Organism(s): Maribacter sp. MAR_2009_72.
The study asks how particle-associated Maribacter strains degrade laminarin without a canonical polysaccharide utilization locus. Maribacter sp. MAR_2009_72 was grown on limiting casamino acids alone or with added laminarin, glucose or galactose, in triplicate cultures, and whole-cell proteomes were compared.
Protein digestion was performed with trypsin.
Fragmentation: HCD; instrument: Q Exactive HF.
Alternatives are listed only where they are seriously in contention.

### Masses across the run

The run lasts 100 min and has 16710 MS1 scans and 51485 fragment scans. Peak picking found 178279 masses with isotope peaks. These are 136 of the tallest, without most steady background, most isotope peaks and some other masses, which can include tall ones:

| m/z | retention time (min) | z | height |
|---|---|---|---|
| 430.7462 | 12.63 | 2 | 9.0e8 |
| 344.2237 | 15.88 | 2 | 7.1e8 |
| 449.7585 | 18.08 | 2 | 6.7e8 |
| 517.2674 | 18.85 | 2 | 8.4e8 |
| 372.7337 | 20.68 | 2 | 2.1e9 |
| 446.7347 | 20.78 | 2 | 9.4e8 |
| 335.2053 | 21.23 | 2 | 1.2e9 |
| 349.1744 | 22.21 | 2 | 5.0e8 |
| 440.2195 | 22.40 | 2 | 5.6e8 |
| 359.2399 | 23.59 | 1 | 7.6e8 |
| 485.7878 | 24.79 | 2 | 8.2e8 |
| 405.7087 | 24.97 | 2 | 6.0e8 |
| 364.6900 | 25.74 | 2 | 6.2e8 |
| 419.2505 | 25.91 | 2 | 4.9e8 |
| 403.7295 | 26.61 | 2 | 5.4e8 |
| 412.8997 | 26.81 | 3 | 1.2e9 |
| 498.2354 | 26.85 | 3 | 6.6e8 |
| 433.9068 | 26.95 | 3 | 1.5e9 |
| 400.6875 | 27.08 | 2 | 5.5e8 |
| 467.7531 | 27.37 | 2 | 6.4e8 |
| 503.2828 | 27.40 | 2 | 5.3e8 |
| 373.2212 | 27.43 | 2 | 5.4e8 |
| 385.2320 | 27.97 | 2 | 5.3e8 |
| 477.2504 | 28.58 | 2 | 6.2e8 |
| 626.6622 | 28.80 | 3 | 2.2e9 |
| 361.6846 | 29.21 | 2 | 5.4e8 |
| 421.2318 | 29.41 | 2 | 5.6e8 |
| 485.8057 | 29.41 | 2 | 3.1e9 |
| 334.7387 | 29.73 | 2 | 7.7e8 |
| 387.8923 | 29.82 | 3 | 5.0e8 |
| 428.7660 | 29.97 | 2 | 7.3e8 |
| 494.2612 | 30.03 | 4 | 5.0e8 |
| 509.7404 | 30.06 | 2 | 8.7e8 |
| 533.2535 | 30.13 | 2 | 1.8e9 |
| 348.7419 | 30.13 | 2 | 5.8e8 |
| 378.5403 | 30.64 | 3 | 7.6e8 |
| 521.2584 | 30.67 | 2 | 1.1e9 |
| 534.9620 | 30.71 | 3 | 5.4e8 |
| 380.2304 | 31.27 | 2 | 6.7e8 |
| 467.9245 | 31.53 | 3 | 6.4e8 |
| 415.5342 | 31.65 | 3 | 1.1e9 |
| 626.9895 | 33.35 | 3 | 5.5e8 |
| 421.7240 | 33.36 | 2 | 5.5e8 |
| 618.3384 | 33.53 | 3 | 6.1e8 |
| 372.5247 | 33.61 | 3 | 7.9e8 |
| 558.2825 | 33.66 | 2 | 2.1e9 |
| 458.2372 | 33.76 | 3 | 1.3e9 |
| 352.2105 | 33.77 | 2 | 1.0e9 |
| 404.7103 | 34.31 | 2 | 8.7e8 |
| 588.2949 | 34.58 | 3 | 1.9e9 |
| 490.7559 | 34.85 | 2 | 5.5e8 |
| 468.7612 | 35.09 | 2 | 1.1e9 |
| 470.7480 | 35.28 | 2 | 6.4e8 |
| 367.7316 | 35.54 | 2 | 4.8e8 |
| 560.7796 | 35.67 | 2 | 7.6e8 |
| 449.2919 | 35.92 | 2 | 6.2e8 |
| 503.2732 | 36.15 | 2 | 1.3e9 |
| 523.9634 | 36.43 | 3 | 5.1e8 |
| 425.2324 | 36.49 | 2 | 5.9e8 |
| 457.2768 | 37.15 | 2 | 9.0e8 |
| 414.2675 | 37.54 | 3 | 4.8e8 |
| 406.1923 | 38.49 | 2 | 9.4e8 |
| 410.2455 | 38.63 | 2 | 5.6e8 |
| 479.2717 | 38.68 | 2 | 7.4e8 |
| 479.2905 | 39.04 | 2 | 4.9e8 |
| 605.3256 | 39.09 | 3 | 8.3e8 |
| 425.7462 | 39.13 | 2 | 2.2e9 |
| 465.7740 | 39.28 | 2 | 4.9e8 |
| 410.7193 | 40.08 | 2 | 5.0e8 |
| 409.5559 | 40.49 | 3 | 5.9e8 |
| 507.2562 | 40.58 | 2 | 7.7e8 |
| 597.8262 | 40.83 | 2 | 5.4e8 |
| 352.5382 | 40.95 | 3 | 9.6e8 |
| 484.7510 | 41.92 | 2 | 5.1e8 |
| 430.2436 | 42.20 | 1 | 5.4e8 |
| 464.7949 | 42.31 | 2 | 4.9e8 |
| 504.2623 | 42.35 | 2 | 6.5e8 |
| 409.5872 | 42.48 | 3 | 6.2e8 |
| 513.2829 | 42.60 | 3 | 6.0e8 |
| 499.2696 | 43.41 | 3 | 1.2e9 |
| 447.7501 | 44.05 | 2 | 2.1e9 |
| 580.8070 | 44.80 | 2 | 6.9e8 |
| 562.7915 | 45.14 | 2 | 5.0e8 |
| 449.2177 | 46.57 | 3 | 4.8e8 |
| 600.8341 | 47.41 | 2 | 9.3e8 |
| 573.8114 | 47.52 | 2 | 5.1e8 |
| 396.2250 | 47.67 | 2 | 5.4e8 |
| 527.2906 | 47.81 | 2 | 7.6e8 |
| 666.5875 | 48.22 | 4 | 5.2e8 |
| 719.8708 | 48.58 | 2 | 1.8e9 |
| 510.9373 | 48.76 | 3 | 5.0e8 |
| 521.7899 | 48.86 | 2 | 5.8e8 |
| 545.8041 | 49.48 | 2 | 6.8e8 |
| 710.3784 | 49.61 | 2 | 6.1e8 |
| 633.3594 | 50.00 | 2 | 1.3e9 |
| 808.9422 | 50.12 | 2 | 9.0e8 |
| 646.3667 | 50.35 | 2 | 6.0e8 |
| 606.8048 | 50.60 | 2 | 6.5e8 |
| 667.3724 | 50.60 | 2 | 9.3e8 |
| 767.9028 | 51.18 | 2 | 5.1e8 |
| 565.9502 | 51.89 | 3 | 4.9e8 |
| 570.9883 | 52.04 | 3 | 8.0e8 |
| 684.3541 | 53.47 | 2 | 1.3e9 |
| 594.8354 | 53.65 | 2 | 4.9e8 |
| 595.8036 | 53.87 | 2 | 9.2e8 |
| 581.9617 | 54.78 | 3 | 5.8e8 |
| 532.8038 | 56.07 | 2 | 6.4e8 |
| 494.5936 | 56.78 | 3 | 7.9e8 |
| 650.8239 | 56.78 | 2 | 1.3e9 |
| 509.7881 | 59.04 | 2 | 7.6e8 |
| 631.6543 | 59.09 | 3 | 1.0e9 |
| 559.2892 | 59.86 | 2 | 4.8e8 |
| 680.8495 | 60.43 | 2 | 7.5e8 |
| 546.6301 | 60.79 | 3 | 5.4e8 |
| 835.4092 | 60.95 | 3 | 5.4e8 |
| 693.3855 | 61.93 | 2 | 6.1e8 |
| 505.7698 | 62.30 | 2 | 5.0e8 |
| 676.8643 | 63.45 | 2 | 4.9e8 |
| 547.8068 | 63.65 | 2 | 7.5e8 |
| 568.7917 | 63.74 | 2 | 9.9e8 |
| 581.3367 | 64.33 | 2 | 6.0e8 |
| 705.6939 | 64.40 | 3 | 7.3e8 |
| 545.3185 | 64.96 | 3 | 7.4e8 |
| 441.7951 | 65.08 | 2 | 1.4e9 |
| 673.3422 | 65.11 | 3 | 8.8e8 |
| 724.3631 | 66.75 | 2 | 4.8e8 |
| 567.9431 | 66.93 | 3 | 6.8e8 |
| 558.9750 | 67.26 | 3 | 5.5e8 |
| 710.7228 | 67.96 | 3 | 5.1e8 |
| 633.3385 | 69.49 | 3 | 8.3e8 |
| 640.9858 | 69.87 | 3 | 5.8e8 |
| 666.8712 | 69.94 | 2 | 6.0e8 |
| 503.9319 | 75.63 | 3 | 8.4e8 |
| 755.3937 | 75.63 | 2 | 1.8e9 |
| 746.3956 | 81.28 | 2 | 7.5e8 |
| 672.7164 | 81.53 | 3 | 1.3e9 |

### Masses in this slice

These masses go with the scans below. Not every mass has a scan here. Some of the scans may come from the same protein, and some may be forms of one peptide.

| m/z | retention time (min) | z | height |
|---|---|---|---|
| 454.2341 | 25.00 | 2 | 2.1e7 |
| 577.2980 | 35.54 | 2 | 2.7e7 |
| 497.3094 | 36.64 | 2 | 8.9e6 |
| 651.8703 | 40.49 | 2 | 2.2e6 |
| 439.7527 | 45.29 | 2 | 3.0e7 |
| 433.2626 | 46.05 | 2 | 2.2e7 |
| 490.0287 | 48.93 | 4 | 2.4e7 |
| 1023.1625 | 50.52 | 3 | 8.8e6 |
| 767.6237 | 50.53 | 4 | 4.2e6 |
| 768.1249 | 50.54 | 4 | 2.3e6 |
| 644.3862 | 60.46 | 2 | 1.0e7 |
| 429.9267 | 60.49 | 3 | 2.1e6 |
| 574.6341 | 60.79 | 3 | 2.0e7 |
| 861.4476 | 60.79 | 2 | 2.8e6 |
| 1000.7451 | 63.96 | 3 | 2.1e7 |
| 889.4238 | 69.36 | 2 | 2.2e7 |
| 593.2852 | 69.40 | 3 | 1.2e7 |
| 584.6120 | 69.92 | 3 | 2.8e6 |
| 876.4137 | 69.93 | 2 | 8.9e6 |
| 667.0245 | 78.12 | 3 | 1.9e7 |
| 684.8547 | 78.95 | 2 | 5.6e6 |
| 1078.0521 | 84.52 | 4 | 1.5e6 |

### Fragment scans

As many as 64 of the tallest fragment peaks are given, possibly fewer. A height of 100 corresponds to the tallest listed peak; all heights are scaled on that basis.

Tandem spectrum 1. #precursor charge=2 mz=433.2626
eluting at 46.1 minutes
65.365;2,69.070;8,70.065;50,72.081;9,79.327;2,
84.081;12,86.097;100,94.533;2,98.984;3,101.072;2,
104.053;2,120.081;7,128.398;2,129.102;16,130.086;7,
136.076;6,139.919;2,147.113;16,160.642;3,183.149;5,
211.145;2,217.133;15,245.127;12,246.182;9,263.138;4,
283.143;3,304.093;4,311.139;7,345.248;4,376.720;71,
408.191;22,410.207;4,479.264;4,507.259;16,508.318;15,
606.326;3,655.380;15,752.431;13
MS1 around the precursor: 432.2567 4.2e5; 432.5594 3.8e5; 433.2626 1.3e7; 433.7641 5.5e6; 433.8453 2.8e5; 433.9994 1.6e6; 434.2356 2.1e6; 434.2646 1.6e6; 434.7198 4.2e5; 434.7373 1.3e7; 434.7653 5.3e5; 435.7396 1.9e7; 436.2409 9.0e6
Candidates, best first:
* IPFYVVK (prob. 0.99)
Annotation: 70.065 imm P | 72.081 imm V | 84.081 imm K-NH3 | 86.097 imm L/I | 120.081 imm F | 129.102 y1-H2O | 130.086 y1-NH3 | 136.076 imm Y | 147.113 y1 | 183.149 a2 | 211.145 b2 | 217.133 internal-PF-CO | 245.127 internal-PF | 246.182 y2 | 263.138 internal-YV | 283.143 internal-FY-CO | 311.139 internal-FY | 345.248 y3 | 376.720 y6²⁺ | 408.191 internal-PFY | 410.207 internal-FYV | 507.259 internal-PFYV | 508.318 y4 | 606.326 internal-PFYVV | 655.380 y5 | 752.431 y6

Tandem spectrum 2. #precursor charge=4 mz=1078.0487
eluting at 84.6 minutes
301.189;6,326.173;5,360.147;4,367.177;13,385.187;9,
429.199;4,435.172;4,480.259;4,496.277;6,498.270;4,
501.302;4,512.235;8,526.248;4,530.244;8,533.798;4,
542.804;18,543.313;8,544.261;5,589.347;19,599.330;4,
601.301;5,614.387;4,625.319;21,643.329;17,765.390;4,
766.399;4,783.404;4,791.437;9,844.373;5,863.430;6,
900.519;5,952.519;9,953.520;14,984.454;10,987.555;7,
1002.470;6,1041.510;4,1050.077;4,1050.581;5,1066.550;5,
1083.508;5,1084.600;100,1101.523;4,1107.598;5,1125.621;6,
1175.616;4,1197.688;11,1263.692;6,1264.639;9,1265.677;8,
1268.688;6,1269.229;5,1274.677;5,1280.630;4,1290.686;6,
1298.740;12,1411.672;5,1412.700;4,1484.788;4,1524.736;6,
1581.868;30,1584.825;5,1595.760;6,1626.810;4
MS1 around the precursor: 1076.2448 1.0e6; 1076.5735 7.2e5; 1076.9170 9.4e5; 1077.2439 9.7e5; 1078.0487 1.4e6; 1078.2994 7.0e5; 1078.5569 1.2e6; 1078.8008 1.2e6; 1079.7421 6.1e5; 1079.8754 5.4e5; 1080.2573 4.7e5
Candidates, best first:
* AVEETLPDFLQNEGTVYFLAWTTTPWTLPSNTALTVGPK at M+1 (prob. 0.70)
* AVEETLPDFLQN[+0.9840]EGTVYFLAWTTTPWTLPSNTALTVGPK (prob. 0.15)
* other (prob. 0.15)
Annotation for the leading candidate: 301.189 y3 | 326.173 internal-LPD | 367.177 internal-TPW-H2O | 385.187 internal-TPW | 429.199 b4 | 498.270 internal-PWTL | 501.302 y5 | 512.235 b5-H2O | 530.244 b5 | 533.798 y11-H2O²⁺ | 542.804 y11²⁺ | 601.301 internal-PDFLQ | 614.387 y6 | 625.319 b6-H2O | 643.329 b6 | 791.437 y15²⁺ | 900.519 y9 | 984.454 b9-H2O | 987.555 y10 | 1002.470 b9 | 1084.600 y11 | 1197.688 y12 | 1274.677 y23-NH3²⁺ | 1298.740 y13 | 1484.788 y14 | 1581.868 y15

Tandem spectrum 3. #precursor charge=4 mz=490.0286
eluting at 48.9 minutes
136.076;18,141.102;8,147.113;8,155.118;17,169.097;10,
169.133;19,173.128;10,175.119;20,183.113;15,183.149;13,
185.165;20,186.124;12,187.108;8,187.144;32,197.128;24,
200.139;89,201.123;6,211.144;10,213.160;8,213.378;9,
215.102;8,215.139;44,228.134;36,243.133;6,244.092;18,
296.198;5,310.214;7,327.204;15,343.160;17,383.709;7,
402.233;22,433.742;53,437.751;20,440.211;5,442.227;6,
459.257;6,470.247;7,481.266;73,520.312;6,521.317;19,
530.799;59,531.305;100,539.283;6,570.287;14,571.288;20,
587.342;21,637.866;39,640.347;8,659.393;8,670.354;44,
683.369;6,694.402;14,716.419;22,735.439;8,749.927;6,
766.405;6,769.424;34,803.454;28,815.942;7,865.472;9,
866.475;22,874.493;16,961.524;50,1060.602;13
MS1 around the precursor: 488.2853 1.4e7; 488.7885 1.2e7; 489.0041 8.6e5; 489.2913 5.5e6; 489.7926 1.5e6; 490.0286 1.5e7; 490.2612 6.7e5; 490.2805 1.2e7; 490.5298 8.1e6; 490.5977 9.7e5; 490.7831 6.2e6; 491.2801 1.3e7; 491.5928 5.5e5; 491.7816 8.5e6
Candidates, best first:
* NIVDQITLVSASGKPMKR (prob. 0.99)
Annotation: 169.097 internal-VS-H2O | 175.119 y1 | 185.165 internal-IV-CO | 186.124 internal-GK | 187.108 internal-VS | 187.144 internal-IT-CO | 197.128 internal-IT-H2O | 200.139 a2 | 213.160 internal-IV | 215.102 internal-VD | 215.139 internal-IT | 228.134 b2 | 244.092 internal-DQ | 327.204 b3 | 343.160 internal-VDQ | 402.233 y7²⁺ | 437.751 y8²⁺ | 442.227 b4 | 481.266 y9²⁺ | 530.799 y10²⁺ | 531.305 y4 | 570.287 b5 | 587.342 y11²⁺ | 637.866 y12²⁺ | 659.393 y5 | 683.369 b6 | 694.402 y13²⁺ | 716.419 y6 | 749.927 y14-NH3²⁺ | 766.405 b7-H2O | 803.454 y7 | 815.942 y15²⁺ | 865.472 y16²⁺ | 874.493 y8 | 961.524 y9 | 1060.602 y10

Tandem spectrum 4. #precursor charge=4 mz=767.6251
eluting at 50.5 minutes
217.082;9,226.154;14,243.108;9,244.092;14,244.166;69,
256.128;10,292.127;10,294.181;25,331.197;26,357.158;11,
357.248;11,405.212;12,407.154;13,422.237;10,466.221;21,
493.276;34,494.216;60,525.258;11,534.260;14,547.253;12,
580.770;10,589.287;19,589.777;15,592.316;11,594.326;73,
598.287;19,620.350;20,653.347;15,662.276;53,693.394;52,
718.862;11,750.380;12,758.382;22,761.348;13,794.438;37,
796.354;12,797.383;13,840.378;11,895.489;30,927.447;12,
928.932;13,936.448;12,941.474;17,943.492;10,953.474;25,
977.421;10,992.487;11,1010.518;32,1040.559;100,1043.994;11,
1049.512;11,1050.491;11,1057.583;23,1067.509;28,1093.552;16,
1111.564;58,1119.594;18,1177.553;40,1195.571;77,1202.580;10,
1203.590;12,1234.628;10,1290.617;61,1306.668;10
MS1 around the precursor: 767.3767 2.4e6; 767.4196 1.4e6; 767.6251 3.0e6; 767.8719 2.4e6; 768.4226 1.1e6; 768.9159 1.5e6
Candidates, best first:
* AGTGLSSHELNQPGTYQDVTDTTVTAQFK at M+1 (prob. 0.99)
Annotation: 217.082 internal-TD | 243.108 internal-NQ | 244.092 internal-QD | 256.128 internal-PGT | 292.127 internal-YQ | 294.181 y2 | 405.212 y3-NH3 | 407.154 internal-YQD | 422.237 y3 | 493.276 y4 | 525.258 b11-H2O²⁺ | 534.260 b11²⁺ | 547.253 internal-PGTYQ | 589.287 b12-H2O²⁺ | 589.777 b12-NH3²⁺ | 594.326 y5 | 598.287 b12²⁺ | 662.276 internal-PGTYQD | 693.394 y6 | 794.438 y7 | 840.378 b9 | 895.489 y8 | 927.447 y25³⁺ | 928.932 b18²⁺ | 936.448 y17²⁺ | 953.474 b10 | 1010.518 y9 | 1049.512 b11-H2O | 1050.491 b11-NH3 | 1067.509 b11 | 1093.552 y10-H2O | 1111.564 y10 | 1177.553 b12-H2O | 1195.571 b12 | 1290.617 y23²⁺

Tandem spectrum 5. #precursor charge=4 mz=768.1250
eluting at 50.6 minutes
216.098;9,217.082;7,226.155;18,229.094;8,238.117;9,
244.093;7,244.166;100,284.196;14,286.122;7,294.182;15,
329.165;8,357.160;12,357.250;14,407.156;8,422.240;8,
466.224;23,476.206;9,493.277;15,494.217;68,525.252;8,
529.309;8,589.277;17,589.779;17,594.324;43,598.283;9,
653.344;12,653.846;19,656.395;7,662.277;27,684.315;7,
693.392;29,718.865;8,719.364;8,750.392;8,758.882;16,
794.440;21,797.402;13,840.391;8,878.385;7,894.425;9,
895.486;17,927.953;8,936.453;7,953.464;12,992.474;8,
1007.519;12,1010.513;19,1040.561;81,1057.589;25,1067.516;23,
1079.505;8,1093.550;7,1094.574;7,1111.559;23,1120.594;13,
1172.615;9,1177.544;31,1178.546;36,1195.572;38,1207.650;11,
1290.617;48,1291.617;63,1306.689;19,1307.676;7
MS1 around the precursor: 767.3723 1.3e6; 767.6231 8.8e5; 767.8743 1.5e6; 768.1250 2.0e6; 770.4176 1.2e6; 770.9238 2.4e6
Candidates, best first:
* AGTGLSSHELNQPGTYQDVTDTTVTAQFK at M+3 (prob. 0.99)
Annotation: 216.098 internal-GTG | 294.182 y2 | 407.156 internal-YQD | 422.240 y3 | 493.277 y4 | 525.252 b11-H2O²⁺ | 589.277 b12-H2O²⁺ | 589.779 b12-NH3²⁺ | 594.324 y5 | 598.283 b12²⁺ | 662.277 internal-PGTYQD | 693.392 y6 | 794.440 y7 | 840.391 b9 | 895.486 y8 | 927.953 y17-NH3²⁺ | 936.453 y17²⁺ | 953.464 b10 | 1010.513 y9 | 1067.516 b11 | 1093.550 y10-H2O | 1111.559 y10 | 1177.544 b12-H2O | 1178.546 b12-H2O M+1 | 1195.572 b12 | 1290.617 y23²⁺

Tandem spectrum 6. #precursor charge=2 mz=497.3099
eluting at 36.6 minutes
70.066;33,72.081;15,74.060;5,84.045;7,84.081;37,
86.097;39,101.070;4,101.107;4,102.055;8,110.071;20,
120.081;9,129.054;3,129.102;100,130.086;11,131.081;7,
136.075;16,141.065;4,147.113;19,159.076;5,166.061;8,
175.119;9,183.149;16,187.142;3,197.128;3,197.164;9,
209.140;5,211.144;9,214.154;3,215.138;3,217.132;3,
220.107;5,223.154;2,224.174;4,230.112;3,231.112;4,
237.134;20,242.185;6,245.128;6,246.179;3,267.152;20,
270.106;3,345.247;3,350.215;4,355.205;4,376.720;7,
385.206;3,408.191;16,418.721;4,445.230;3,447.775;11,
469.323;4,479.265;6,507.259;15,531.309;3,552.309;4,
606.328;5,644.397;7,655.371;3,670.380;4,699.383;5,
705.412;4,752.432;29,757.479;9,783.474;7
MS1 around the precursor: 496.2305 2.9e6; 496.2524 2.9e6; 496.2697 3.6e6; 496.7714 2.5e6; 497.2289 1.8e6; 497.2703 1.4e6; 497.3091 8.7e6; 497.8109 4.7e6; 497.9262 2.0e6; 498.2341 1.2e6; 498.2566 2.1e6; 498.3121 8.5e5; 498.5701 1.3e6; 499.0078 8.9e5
Compared with scan 1, the neutral mass is about 128.09 Da heavier. Recurring here: that scan's y1, y2, y3, y5, y6 and y6²⁺.
Candidates, best first:
* KIPFYVVK (prob. 0.98)
Annotation: 70.066 imm P | 72.081 imm V | 84.081 imm K-NH3 | 86.097 imm L/I | 101.107 a1 | 120.081 imm F | 129.102 y1-H2O | 130.086 y1-NH3 | 136.075 imm Y | 147.113 y1 | 224.174 b2-H2O | 242.185 b2 | 246.179 y2 | 345.247 y3 | 376.720 y6²⁺ | 408.191 internal-PFY | 507.259 internal-PFYV | 606.328 internal-PFYVV | 655.371 y5 | 752.432 y6

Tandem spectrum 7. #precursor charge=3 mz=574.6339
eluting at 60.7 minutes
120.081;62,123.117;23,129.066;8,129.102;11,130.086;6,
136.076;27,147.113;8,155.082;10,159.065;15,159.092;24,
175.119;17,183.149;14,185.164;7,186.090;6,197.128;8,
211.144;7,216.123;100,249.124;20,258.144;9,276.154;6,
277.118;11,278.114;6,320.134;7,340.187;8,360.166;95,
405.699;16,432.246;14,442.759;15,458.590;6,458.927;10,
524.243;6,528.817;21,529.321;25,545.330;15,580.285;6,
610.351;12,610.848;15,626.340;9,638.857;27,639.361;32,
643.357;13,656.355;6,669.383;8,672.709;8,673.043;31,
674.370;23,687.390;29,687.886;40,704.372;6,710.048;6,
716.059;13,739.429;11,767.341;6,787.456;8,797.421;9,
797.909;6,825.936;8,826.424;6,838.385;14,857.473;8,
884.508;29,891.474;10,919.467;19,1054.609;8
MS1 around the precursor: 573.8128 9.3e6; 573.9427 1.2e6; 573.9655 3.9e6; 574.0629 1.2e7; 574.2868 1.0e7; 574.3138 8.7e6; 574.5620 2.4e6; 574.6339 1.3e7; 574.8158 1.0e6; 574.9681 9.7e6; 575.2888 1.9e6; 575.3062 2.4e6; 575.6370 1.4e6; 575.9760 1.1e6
Candidates, best first:
* AGWDTHGLPIELGVEK (prob. 0.99)
Annotation: 129.066 b2 | 129.102 y1-H2O | 130.086 y1-NH3 | 147.113 y1 | 159.092 imm W | 258.144 y2-H2O | 276.154 y2 | 340.187 internal-PIE | 432.246 y4 | 442.759 y8²⁺ | 545.330 y5 | 580.285 b11-H2O²⁺ | 656.355 y6-H2O | 674.370 y6 | 704.372 y13²⁺ | 787.456 y7 | 797.421 y14²⁺ | 825.936 y15²⁺ | 838.385 b8 | 884.508 y8 | 1054.609 y10

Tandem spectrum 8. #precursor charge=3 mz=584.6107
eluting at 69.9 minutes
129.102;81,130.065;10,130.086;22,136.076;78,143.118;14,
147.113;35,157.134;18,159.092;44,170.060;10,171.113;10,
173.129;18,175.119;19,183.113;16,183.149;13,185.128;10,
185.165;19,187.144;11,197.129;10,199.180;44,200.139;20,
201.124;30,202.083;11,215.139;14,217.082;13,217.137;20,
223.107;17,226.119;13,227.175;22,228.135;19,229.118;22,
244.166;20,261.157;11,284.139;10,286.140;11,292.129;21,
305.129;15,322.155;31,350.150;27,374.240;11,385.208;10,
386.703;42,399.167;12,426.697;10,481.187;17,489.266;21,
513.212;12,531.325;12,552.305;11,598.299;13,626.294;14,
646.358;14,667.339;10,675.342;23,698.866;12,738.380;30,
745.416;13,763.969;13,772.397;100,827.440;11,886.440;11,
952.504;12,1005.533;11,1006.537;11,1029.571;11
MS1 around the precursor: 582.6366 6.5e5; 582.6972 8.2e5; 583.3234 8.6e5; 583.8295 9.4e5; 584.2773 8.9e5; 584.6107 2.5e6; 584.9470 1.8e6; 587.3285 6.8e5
Candidates, best first:
* WYMISNANPWDNLK (prob. 0.99)
Annotation: 129.102 y1-H2O | 130.086 y1-NH3 | 136.076 imm Y | 147.113 y1 | 159.092 imm W | 322.155 a2 | 350.150 b2 | 374.240 y3 | 386.703 y6²⁺ | 399.167 internal-PWD | 481.187 b3 | 489.266 y4 | 513.212 internal-NPWD | 626.294 internal-PWDNL | 675.342 y5 | 772.397 y6 | 886.440 y7

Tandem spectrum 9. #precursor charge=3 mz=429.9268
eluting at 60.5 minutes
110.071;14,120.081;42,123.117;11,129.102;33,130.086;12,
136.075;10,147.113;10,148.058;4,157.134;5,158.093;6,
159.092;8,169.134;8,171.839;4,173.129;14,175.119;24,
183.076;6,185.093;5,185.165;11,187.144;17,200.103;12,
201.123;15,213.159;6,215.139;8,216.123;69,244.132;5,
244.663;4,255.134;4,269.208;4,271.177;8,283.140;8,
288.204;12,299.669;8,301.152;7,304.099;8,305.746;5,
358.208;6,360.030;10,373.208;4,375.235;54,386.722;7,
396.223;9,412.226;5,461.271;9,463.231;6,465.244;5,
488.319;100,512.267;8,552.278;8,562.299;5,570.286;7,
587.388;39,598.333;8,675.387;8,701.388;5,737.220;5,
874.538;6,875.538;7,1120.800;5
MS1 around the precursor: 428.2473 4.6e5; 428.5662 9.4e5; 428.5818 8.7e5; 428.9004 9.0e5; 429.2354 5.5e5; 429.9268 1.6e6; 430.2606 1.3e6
Candidates, best first:
* AQTISSLVLSIR (prob. 0.99)
Annotation: 158.093 y1-NH3 | 173.129 internal-IS-CO | 175.119 y1 | 183.076 b2-NH3 | 185.165 internal-LV-CO | 187.144 internal-TI-CO | 200.103 b2 | 201.123 internal-IS | 213.159 internal-LV | 215.139 internal-TI | 244.663 y4²⁺ | 271.177 y2-NH3 | 283.140 b3-H2O | 288.204 y2 | 301.152 b3 | 358.208 y3-NH3 | 375.235 y3 | 396.223 b4-H2O | 488.319 y4 | 570.286 b6-H2O | 587.388 y5 | 701.388 b7 | 874.538 y8 | 875.538 y8 M+1

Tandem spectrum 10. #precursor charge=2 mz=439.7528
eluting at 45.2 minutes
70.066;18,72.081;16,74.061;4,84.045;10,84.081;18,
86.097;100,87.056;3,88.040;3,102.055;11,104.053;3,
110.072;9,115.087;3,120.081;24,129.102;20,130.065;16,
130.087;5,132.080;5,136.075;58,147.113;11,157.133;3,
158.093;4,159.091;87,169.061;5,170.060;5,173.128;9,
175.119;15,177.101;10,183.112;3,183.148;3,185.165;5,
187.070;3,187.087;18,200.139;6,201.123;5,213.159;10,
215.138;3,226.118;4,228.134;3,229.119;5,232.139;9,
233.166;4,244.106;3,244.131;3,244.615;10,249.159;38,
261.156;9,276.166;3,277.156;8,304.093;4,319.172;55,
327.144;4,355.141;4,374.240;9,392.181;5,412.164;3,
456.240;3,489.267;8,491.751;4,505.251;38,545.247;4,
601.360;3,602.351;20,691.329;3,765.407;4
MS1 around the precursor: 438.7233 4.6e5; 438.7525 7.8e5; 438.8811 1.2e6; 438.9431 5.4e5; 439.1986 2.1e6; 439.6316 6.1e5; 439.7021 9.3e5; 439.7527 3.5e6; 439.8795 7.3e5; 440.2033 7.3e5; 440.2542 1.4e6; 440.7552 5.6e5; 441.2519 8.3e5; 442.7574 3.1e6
Candidates, best first:
* LYLDLNK (prob. 0.99)
Annotation: 84.081 imm K-NH3 | 86.097 imm L/I | 87.056 imm N | 88.040 imm D | 129.102 y1-H2O | 130.087 y1-NH3 | 136.075 imm Y | 147.113 y1 | 244.131 y2-NH3 | 249.159 a2 | 261.156 y2 | 277.156 b2 | 374.240 y3 | 392.181 internal-YLD | 489.267 y4 | 602.351 y5 | 765.407 y6

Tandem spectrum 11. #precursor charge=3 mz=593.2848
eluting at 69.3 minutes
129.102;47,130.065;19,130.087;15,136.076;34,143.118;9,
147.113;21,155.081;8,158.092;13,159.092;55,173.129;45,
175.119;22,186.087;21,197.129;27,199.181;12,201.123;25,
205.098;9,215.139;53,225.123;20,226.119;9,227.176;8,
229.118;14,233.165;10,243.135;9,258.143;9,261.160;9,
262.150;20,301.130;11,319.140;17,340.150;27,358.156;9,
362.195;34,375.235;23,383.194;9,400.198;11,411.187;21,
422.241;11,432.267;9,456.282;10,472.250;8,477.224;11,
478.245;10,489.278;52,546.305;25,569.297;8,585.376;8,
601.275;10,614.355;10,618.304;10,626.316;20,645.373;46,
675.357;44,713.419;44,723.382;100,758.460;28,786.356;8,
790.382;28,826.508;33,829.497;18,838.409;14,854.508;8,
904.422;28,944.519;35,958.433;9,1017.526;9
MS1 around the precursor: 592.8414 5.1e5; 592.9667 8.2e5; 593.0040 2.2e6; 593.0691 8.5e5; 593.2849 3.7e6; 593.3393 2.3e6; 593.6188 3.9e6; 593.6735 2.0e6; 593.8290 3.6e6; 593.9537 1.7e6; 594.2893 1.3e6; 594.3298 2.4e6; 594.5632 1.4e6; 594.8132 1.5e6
Candidates, best first:
* FGNWLANANDWNLSR (prob. 0.99)
Annotation: 158.092 y1-NH3 | 159.092 imm W | 175.119 y1 | 205.098 b2 | 262.150 y2 | 301.130 b3-H2O | 319.140 b3 | 375.235 y3 | 472.250 y4-NH3 | 489.278 y4 | 601.275 b5-NH3 | 618.304 b5 | 675.357 y5 | 786.356 b7-NH3 | 790.382 y6 | 904.422 y7 | 958.433 y8-NH3
Probable co-eluting peptide: SLGIKDVIIDPGFGFAK, charge 3, m/z 593.00; its peaks: 147.113 y1 | 201.123 b2 | 258.143 b3 | 422.241 y4 | 614.355 b6 | 713.419 b7 | 723.382 y7 | 826.508 b8 | 838.409 y8

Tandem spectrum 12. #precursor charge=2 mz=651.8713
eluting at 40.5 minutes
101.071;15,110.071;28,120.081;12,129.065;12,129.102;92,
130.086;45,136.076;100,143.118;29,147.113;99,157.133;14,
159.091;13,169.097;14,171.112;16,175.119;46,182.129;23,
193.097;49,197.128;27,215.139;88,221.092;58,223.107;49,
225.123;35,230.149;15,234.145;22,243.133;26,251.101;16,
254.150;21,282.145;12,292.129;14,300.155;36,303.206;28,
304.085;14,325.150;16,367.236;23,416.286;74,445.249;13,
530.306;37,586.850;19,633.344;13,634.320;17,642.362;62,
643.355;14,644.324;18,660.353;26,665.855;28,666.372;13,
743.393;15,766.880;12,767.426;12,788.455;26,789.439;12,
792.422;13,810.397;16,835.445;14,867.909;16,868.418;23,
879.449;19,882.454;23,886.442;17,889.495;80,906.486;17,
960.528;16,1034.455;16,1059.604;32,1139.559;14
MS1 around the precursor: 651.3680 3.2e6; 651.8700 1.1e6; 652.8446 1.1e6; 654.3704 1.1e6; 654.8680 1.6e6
Candidates, best first:
* ELGITKEDIGVK at M+1 (prob. 0.99)
Annotation: 129.102 y1-H2O | 130.086 y1-NH3 | 143.118 internal-LG-CO | 147.113 y1 | 171.112 internal-LG | 215.139 a2 | 225.123 b2-H2O | 230.149 internal-TK | 243.133 b2 | 282.145 b3-H2O | 300.155 b3 | 303.206 y3 | 416.286 y4 | 445.249 y8²⁺ | 530.306 y10²⁺ | 586.850 y11²⁺ | 642.362 precursor-H2O²⁺ | 660.353 y6 | 788.455 y7 | 886.442 b8 | 889.495 y8 | 1059.604 y10

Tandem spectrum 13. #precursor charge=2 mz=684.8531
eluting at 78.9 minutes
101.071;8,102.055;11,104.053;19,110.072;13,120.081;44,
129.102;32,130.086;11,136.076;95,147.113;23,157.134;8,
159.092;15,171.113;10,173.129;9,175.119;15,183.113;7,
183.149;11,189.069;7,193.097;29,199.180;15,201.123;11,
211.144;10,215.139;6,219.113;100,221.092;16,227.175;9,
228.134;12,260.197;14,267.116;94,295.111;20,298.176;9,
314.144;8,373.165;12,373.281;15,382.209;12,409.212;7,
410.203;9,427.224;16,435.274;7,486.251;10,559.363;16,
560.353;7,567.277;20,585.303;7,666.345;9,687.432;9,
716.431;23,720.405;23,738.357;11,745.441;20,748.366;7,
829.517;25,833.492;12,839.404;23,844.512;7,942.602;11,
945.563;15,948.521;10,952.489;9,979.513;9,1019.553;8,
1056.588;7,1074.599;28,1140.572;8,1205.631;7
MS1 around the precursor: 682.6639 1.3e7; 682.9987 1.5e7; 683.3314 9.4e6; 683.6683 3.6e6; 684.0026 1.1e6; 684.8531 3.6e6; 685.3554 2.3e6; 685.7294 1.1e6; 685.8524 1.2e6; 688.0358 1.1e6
Candidates, best first:
* YMETVWWLLK (prob. 0.99)
Annotation: 102.055 imm E | 104.053 imm M | 129.102 y1-H2O | 130.086 y1-NH3 | 136.076 imm Y | 147.113 y1 | 159.092 imm W | 260.197 y2 | 267.116 a2 | 295.111 b2 | 373.281 y3 | 486.251 internal-WWL | 559.363 y4 | 745.441 y5 | 844.512 y6 | 945.563 y7 | 1056.588 y8-H2O | 1074.599 y8 | 1205.631 y9

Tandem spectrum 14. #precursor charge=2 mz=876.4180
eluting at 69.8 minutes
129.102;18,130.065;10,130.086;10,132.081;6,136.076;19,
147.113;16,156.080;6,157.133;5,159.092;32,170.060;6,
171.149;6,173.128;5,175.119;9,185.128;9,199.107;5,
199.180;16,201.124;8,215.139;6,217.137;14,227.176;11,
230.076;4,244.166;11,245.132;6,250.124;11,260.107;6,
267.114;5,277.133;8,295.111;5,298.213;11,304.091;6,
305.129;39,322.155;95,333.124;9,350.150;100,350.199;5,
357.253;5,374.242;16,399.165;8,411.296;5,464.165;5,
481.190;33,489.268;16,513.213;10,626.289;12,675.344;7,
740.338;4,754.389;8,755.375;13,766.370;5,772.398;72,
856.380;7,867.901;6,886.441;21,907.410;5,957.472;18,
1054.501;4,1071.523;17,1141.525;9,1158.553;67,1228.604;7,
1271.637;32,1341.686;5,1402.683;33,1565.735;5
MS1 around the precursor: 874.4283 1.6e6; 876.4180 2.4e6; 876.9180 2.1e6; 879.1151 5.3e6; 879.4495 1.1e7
Same neutral mass as scan 8, at another charge and at about the same time. Shared peaks include that scan's b2, b3, y1, y3, y4, y5, y6 and y7.
Candidates, best first:
* WYMISNANPWDNLK (prob. 0.99)
Annotation: 129.102 y1-H2O | 130.086 y1-NH3 | 136.076 imm Y | 147.113 y1 | 159.092 imm W | 173.128 internal-IS-CO | 201.124 internal-IS | 217.137 internal-MI-CO | 230.076 internal-DN | 245.132 internal-MI | 267.114 internal-YM-CO | 295.111 internal-YM | 322.155 a2 | 350.150 b2 | 374.242 y3 | 399.165 internal-PWD | 481.190 b3 | 489.268 y4 | 513.213 internal-NPWD | 626.289 internal-PWDNL | 675.344 y5 | 754.389 y6-H2O | 755.375 y6-NH3 | 772.398 y6 | 867.901 precursor-NH3²⁺ | 886.441 y7 | 957.472 y8 | 1054.501 y9-NH3 | 1071.523 y9 | 1141.525 y10-NH3 | 1158.553 y10 | 1271.637 y11 | 1402.683 y12 | 1565.735 y13

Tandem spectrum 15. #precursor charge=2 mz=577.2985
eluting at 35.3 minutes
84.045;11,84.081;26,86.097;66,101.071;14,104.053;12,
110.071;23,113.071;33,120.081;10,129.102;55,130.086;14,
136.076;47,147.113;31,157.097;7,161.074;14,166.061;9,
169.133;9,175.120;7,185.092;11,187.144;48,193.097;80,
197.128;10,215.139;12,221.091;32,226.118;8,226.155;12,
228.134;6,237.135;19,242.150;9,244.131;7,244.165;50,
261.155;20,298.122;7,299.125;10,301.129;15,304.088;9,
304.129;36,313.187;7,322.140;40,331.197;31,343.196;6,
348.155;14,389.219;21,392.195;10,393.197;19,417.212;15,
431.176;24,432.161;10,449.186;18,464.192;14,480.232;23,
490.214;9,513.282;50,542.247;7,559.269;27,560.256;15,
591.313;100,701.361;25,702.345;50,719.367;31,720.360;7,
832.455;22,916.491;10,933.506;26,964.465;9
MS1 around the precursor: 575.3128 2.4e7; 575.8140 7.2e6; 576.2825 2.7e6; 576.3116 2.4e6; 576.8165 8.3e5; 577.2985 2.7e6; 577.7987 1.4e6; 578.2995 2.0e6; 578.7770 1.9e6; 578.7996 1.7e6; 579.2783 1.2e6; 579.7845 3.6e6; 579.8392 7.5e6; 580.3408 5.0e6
Candidates, best first:
* GYTIQPYSPK (prob. 0.99)
Annotation: 84.045 imm Q-NH3 | 84.081 imm K-NH3 | 86.097 imm L/I | 101.071 imm Q | 129.102 y1-H2O | 130.086 y1-NH3 | 136.076 imm Y | 147.113 y1 | 157.097 internal-SP-CO | 185.092 internal-SP | 187.144 internal-TI-CO | 193.097 a2 | 197.128 internal-TI-H2O | 215.139 internal-TI | 221.091 b2 | 226.118 internal-QP | 226.155 y2-H2O | 242.150 internal-IQ | 244.165 y2 | 304.129 b3-H2O | 313.187 y3-H2O | 322.140 b3 | 331.197 y3 | 343.196 internal-TIQ | 348.155 internal-PYS | 417.212 b4-H2O | 591.313 y5 | 701.361 y6-H2O | 702.345 y6-NH3 | 719.367 y6 | 832.455 y7 | 933.506 y8

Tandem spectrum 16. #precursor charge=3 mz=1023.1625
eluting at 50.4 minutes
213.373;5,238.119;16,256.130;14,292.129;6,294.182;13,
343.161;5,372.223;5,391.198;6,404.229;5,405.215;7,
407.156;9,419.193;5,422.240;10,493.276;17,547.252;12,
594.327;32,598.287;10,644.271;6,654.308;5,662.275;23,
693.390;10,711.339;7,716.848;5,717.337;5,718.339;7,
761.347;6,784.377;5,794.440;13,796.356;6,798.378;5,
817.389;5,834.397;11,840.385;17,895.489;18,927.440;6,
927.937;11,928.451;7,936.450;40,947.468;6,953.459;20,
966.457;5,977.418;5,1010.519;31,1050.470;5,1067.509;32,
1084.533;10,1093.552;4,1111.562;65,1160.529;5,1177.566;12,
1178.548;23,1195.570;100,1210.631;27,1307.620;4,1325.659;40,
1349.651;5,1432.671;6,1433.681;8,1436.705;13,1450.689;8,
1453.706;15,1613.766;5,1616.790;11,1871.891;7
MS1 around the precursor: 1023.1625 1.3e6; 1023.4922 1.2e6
Candidates, best first:
* AGTGLSSHELNQPGTYQDVTDTTVTAQFK at M+1 (prob. 0.99)
Annotation: 238.119 internal-PGT-H2O | 256.130 internal-PGT | 292.129 internal-YQ | 294.182 y2 | 343.161 internal-QDV | 404.229 y3-H2O | 405.215 y3-NH3 | 407.156 internal-YQD | 419.193 internal-PGTY | 422.240 y3 | 493.276 y4 | 547.252 internal-PGTYQ | 594.327 y5 | 598.287 b12²⁺ | 662.275 internal-PGTYQD | 693.390 y6 | 711.339 b8 | 716.848 b15-H2O²⁺ | 717.337 b15-NH3²⁺ | 794.440 y7 | 798.378 b16-H2O²⁺ | 840.385 b9 | 895.489 y8 | 927.440 y17-H2O²⁺ | 927.937 y17-NH3²⁺ | 936.450 y17²⁺ | 953.459 b10 | 1010.519 y9 | 1050.470 b11-NH3 | 1067.509 b11 | 1093.552 y10-H2O | 1111.562 y10 | 1177.566 b12-H2O | 1178.548 y21²⁺ | 1195.570 b12 | 1210.631 y11 | 1325.659 y12 | 1349.651 b14 | 1432.671 b15-H2O | 1433.681 b15-NH3 | 1436.705 y13-NH3 | 1450.689 b15 | 1453.706 y13 | 1613.766 b16 | 1616.790 y14 | 1871.891 y17

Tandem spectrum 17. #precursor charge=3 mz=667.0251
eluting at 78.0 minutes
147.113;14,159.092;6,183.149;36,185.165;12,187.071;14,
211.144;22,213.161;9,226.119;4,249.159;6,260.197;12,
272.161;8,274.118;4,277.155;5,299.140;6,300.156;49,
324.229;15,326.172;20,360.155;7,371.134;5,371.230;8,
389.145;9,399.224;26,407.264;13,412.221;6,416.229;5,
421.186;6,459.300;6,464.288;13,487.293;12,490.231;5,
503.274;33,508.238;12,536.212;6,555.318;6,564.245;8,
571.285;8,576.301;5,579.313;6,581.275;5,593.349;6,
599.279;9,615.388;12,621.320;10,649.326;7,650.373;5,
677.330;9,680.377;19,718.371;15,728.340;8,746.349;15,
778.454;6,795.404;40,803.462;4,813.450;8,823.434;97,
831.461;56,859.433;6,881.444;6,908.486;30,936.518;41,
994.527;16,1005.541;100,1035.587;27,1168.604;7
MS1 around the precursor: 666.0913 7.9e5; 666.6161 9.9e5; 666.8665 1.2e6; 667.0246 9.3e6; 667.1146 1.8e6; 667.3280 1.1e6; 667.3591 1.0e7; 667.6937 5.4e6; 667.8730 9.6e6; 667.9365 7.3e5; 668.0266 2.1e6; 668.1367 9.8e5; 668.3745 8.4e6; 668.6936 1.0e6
Candidates, best first:
* TDKPILYYPLDSWFIK (prob. 0.98)
Annotation: 147.113 y1 | 159.092 imm W | 260.197 y2 | 324.229 internal-PIL | 326.172 internal-PLD | 371.134 internal-DSW-H2O | 389.145 internal-DSW | 407.264 y3 | 421.186 internal-SWF | 487.293 internal-PILY | 503.274 y8²⁺ | 536.212 internal-DSWF | 555.318 b5 | 593.349 y4 | 599.279 internal-PLDSW | 680.377 y5 | 746.349 internal-PLDSWF | 795.404 y6 | 803.462 a7 | 813.450 b7-H2O | 831.461 b7 | 908.486 y7 | 994.527 b8 | 1005.541 y8 | 1168.604 y9
Probable co-eluting peptide: GEIVLPFDGFLK, charge 2, m/z 667.87; its peaks: 187.071 b2 | 300.156 b3 | 399.224 b4 | 464.288 y4 | 579.313 y5 | 823.434 y7 | 936.518 y8 | 1035.587 y9

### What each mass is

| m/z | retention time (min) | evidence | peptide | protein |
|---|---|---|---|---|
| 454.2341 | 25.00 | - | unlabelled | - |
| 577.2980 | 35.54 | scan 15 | GYTIQPYSPK | ileS |
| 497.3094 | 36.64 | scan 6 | KIPFYVVK | ileS |
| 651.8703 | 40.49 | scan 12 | ELGITKEDIGVK at M+1 | ileS |
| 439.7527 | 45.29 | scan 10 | LYLDLNK | ileS |
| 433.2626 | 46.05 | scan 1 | IPFYVVK | ileS |
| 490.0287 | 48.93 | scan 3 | NIVDQITLVSASGKPMKR | ileS |
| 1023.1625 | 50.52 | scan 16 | AGTGLSSHELNQPGTYQDVTDTTVTAQFK at M+1 | ileS |
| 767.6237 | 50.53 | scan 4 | AGTGLSSHELNQPGTYQDVTDTTVTAQFK at M+1 | ileS |
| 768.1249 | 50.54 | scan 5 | AGTGLSSHELNQPGTYQDVTDTTVTAQFK at M+3 | ileS |
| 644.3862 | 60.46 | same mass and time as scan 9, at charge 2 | AQTISSLVLSIR | a variant or close relative of ileS |
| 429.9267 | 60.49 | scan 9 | AQTISSLVLSIR | a variant or close relative of ileS |
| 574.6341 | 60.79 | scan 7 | AGWDTHGLPIELGVEK | ileS |
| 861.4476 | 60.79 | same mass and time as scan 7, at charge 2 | AGWDTHGLPIELGVEK | ileS |
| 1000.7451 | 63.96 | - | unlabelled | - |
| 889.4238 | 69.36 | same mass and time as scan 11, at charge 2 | FGNWLANANDWNLSR | ileS |
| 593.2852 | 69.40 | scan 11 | FGNWLANANDWNLSR | ileS |
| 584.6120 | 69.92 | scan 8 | WYMISNANPWDNLK | ileS |
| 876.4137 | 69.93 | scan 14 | WYMISNANPWDNLK | ileS |
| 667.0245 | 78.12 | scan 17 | TDKPILYYPLDSWFIK | ileS |
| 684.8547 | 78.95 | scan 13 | YMETVWWLLK | ileS |
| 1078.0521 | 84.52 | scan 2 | AVEETLPDFLQNEGTVYFLAWTTTPWTLPSNTALTVGPK at M+1 (uncertain) | ileS |

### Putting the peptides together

- Scans 1, 2, 3, 4, 5, 6, 7, 8, 9, 10, 11, 12, 13, 14, 15, 16 and 17: 14 peptides of Isoleucine--tRNA ligase (ileS, A0ABY0UZ54, Maribacter dokdonensis) or of its close relatives.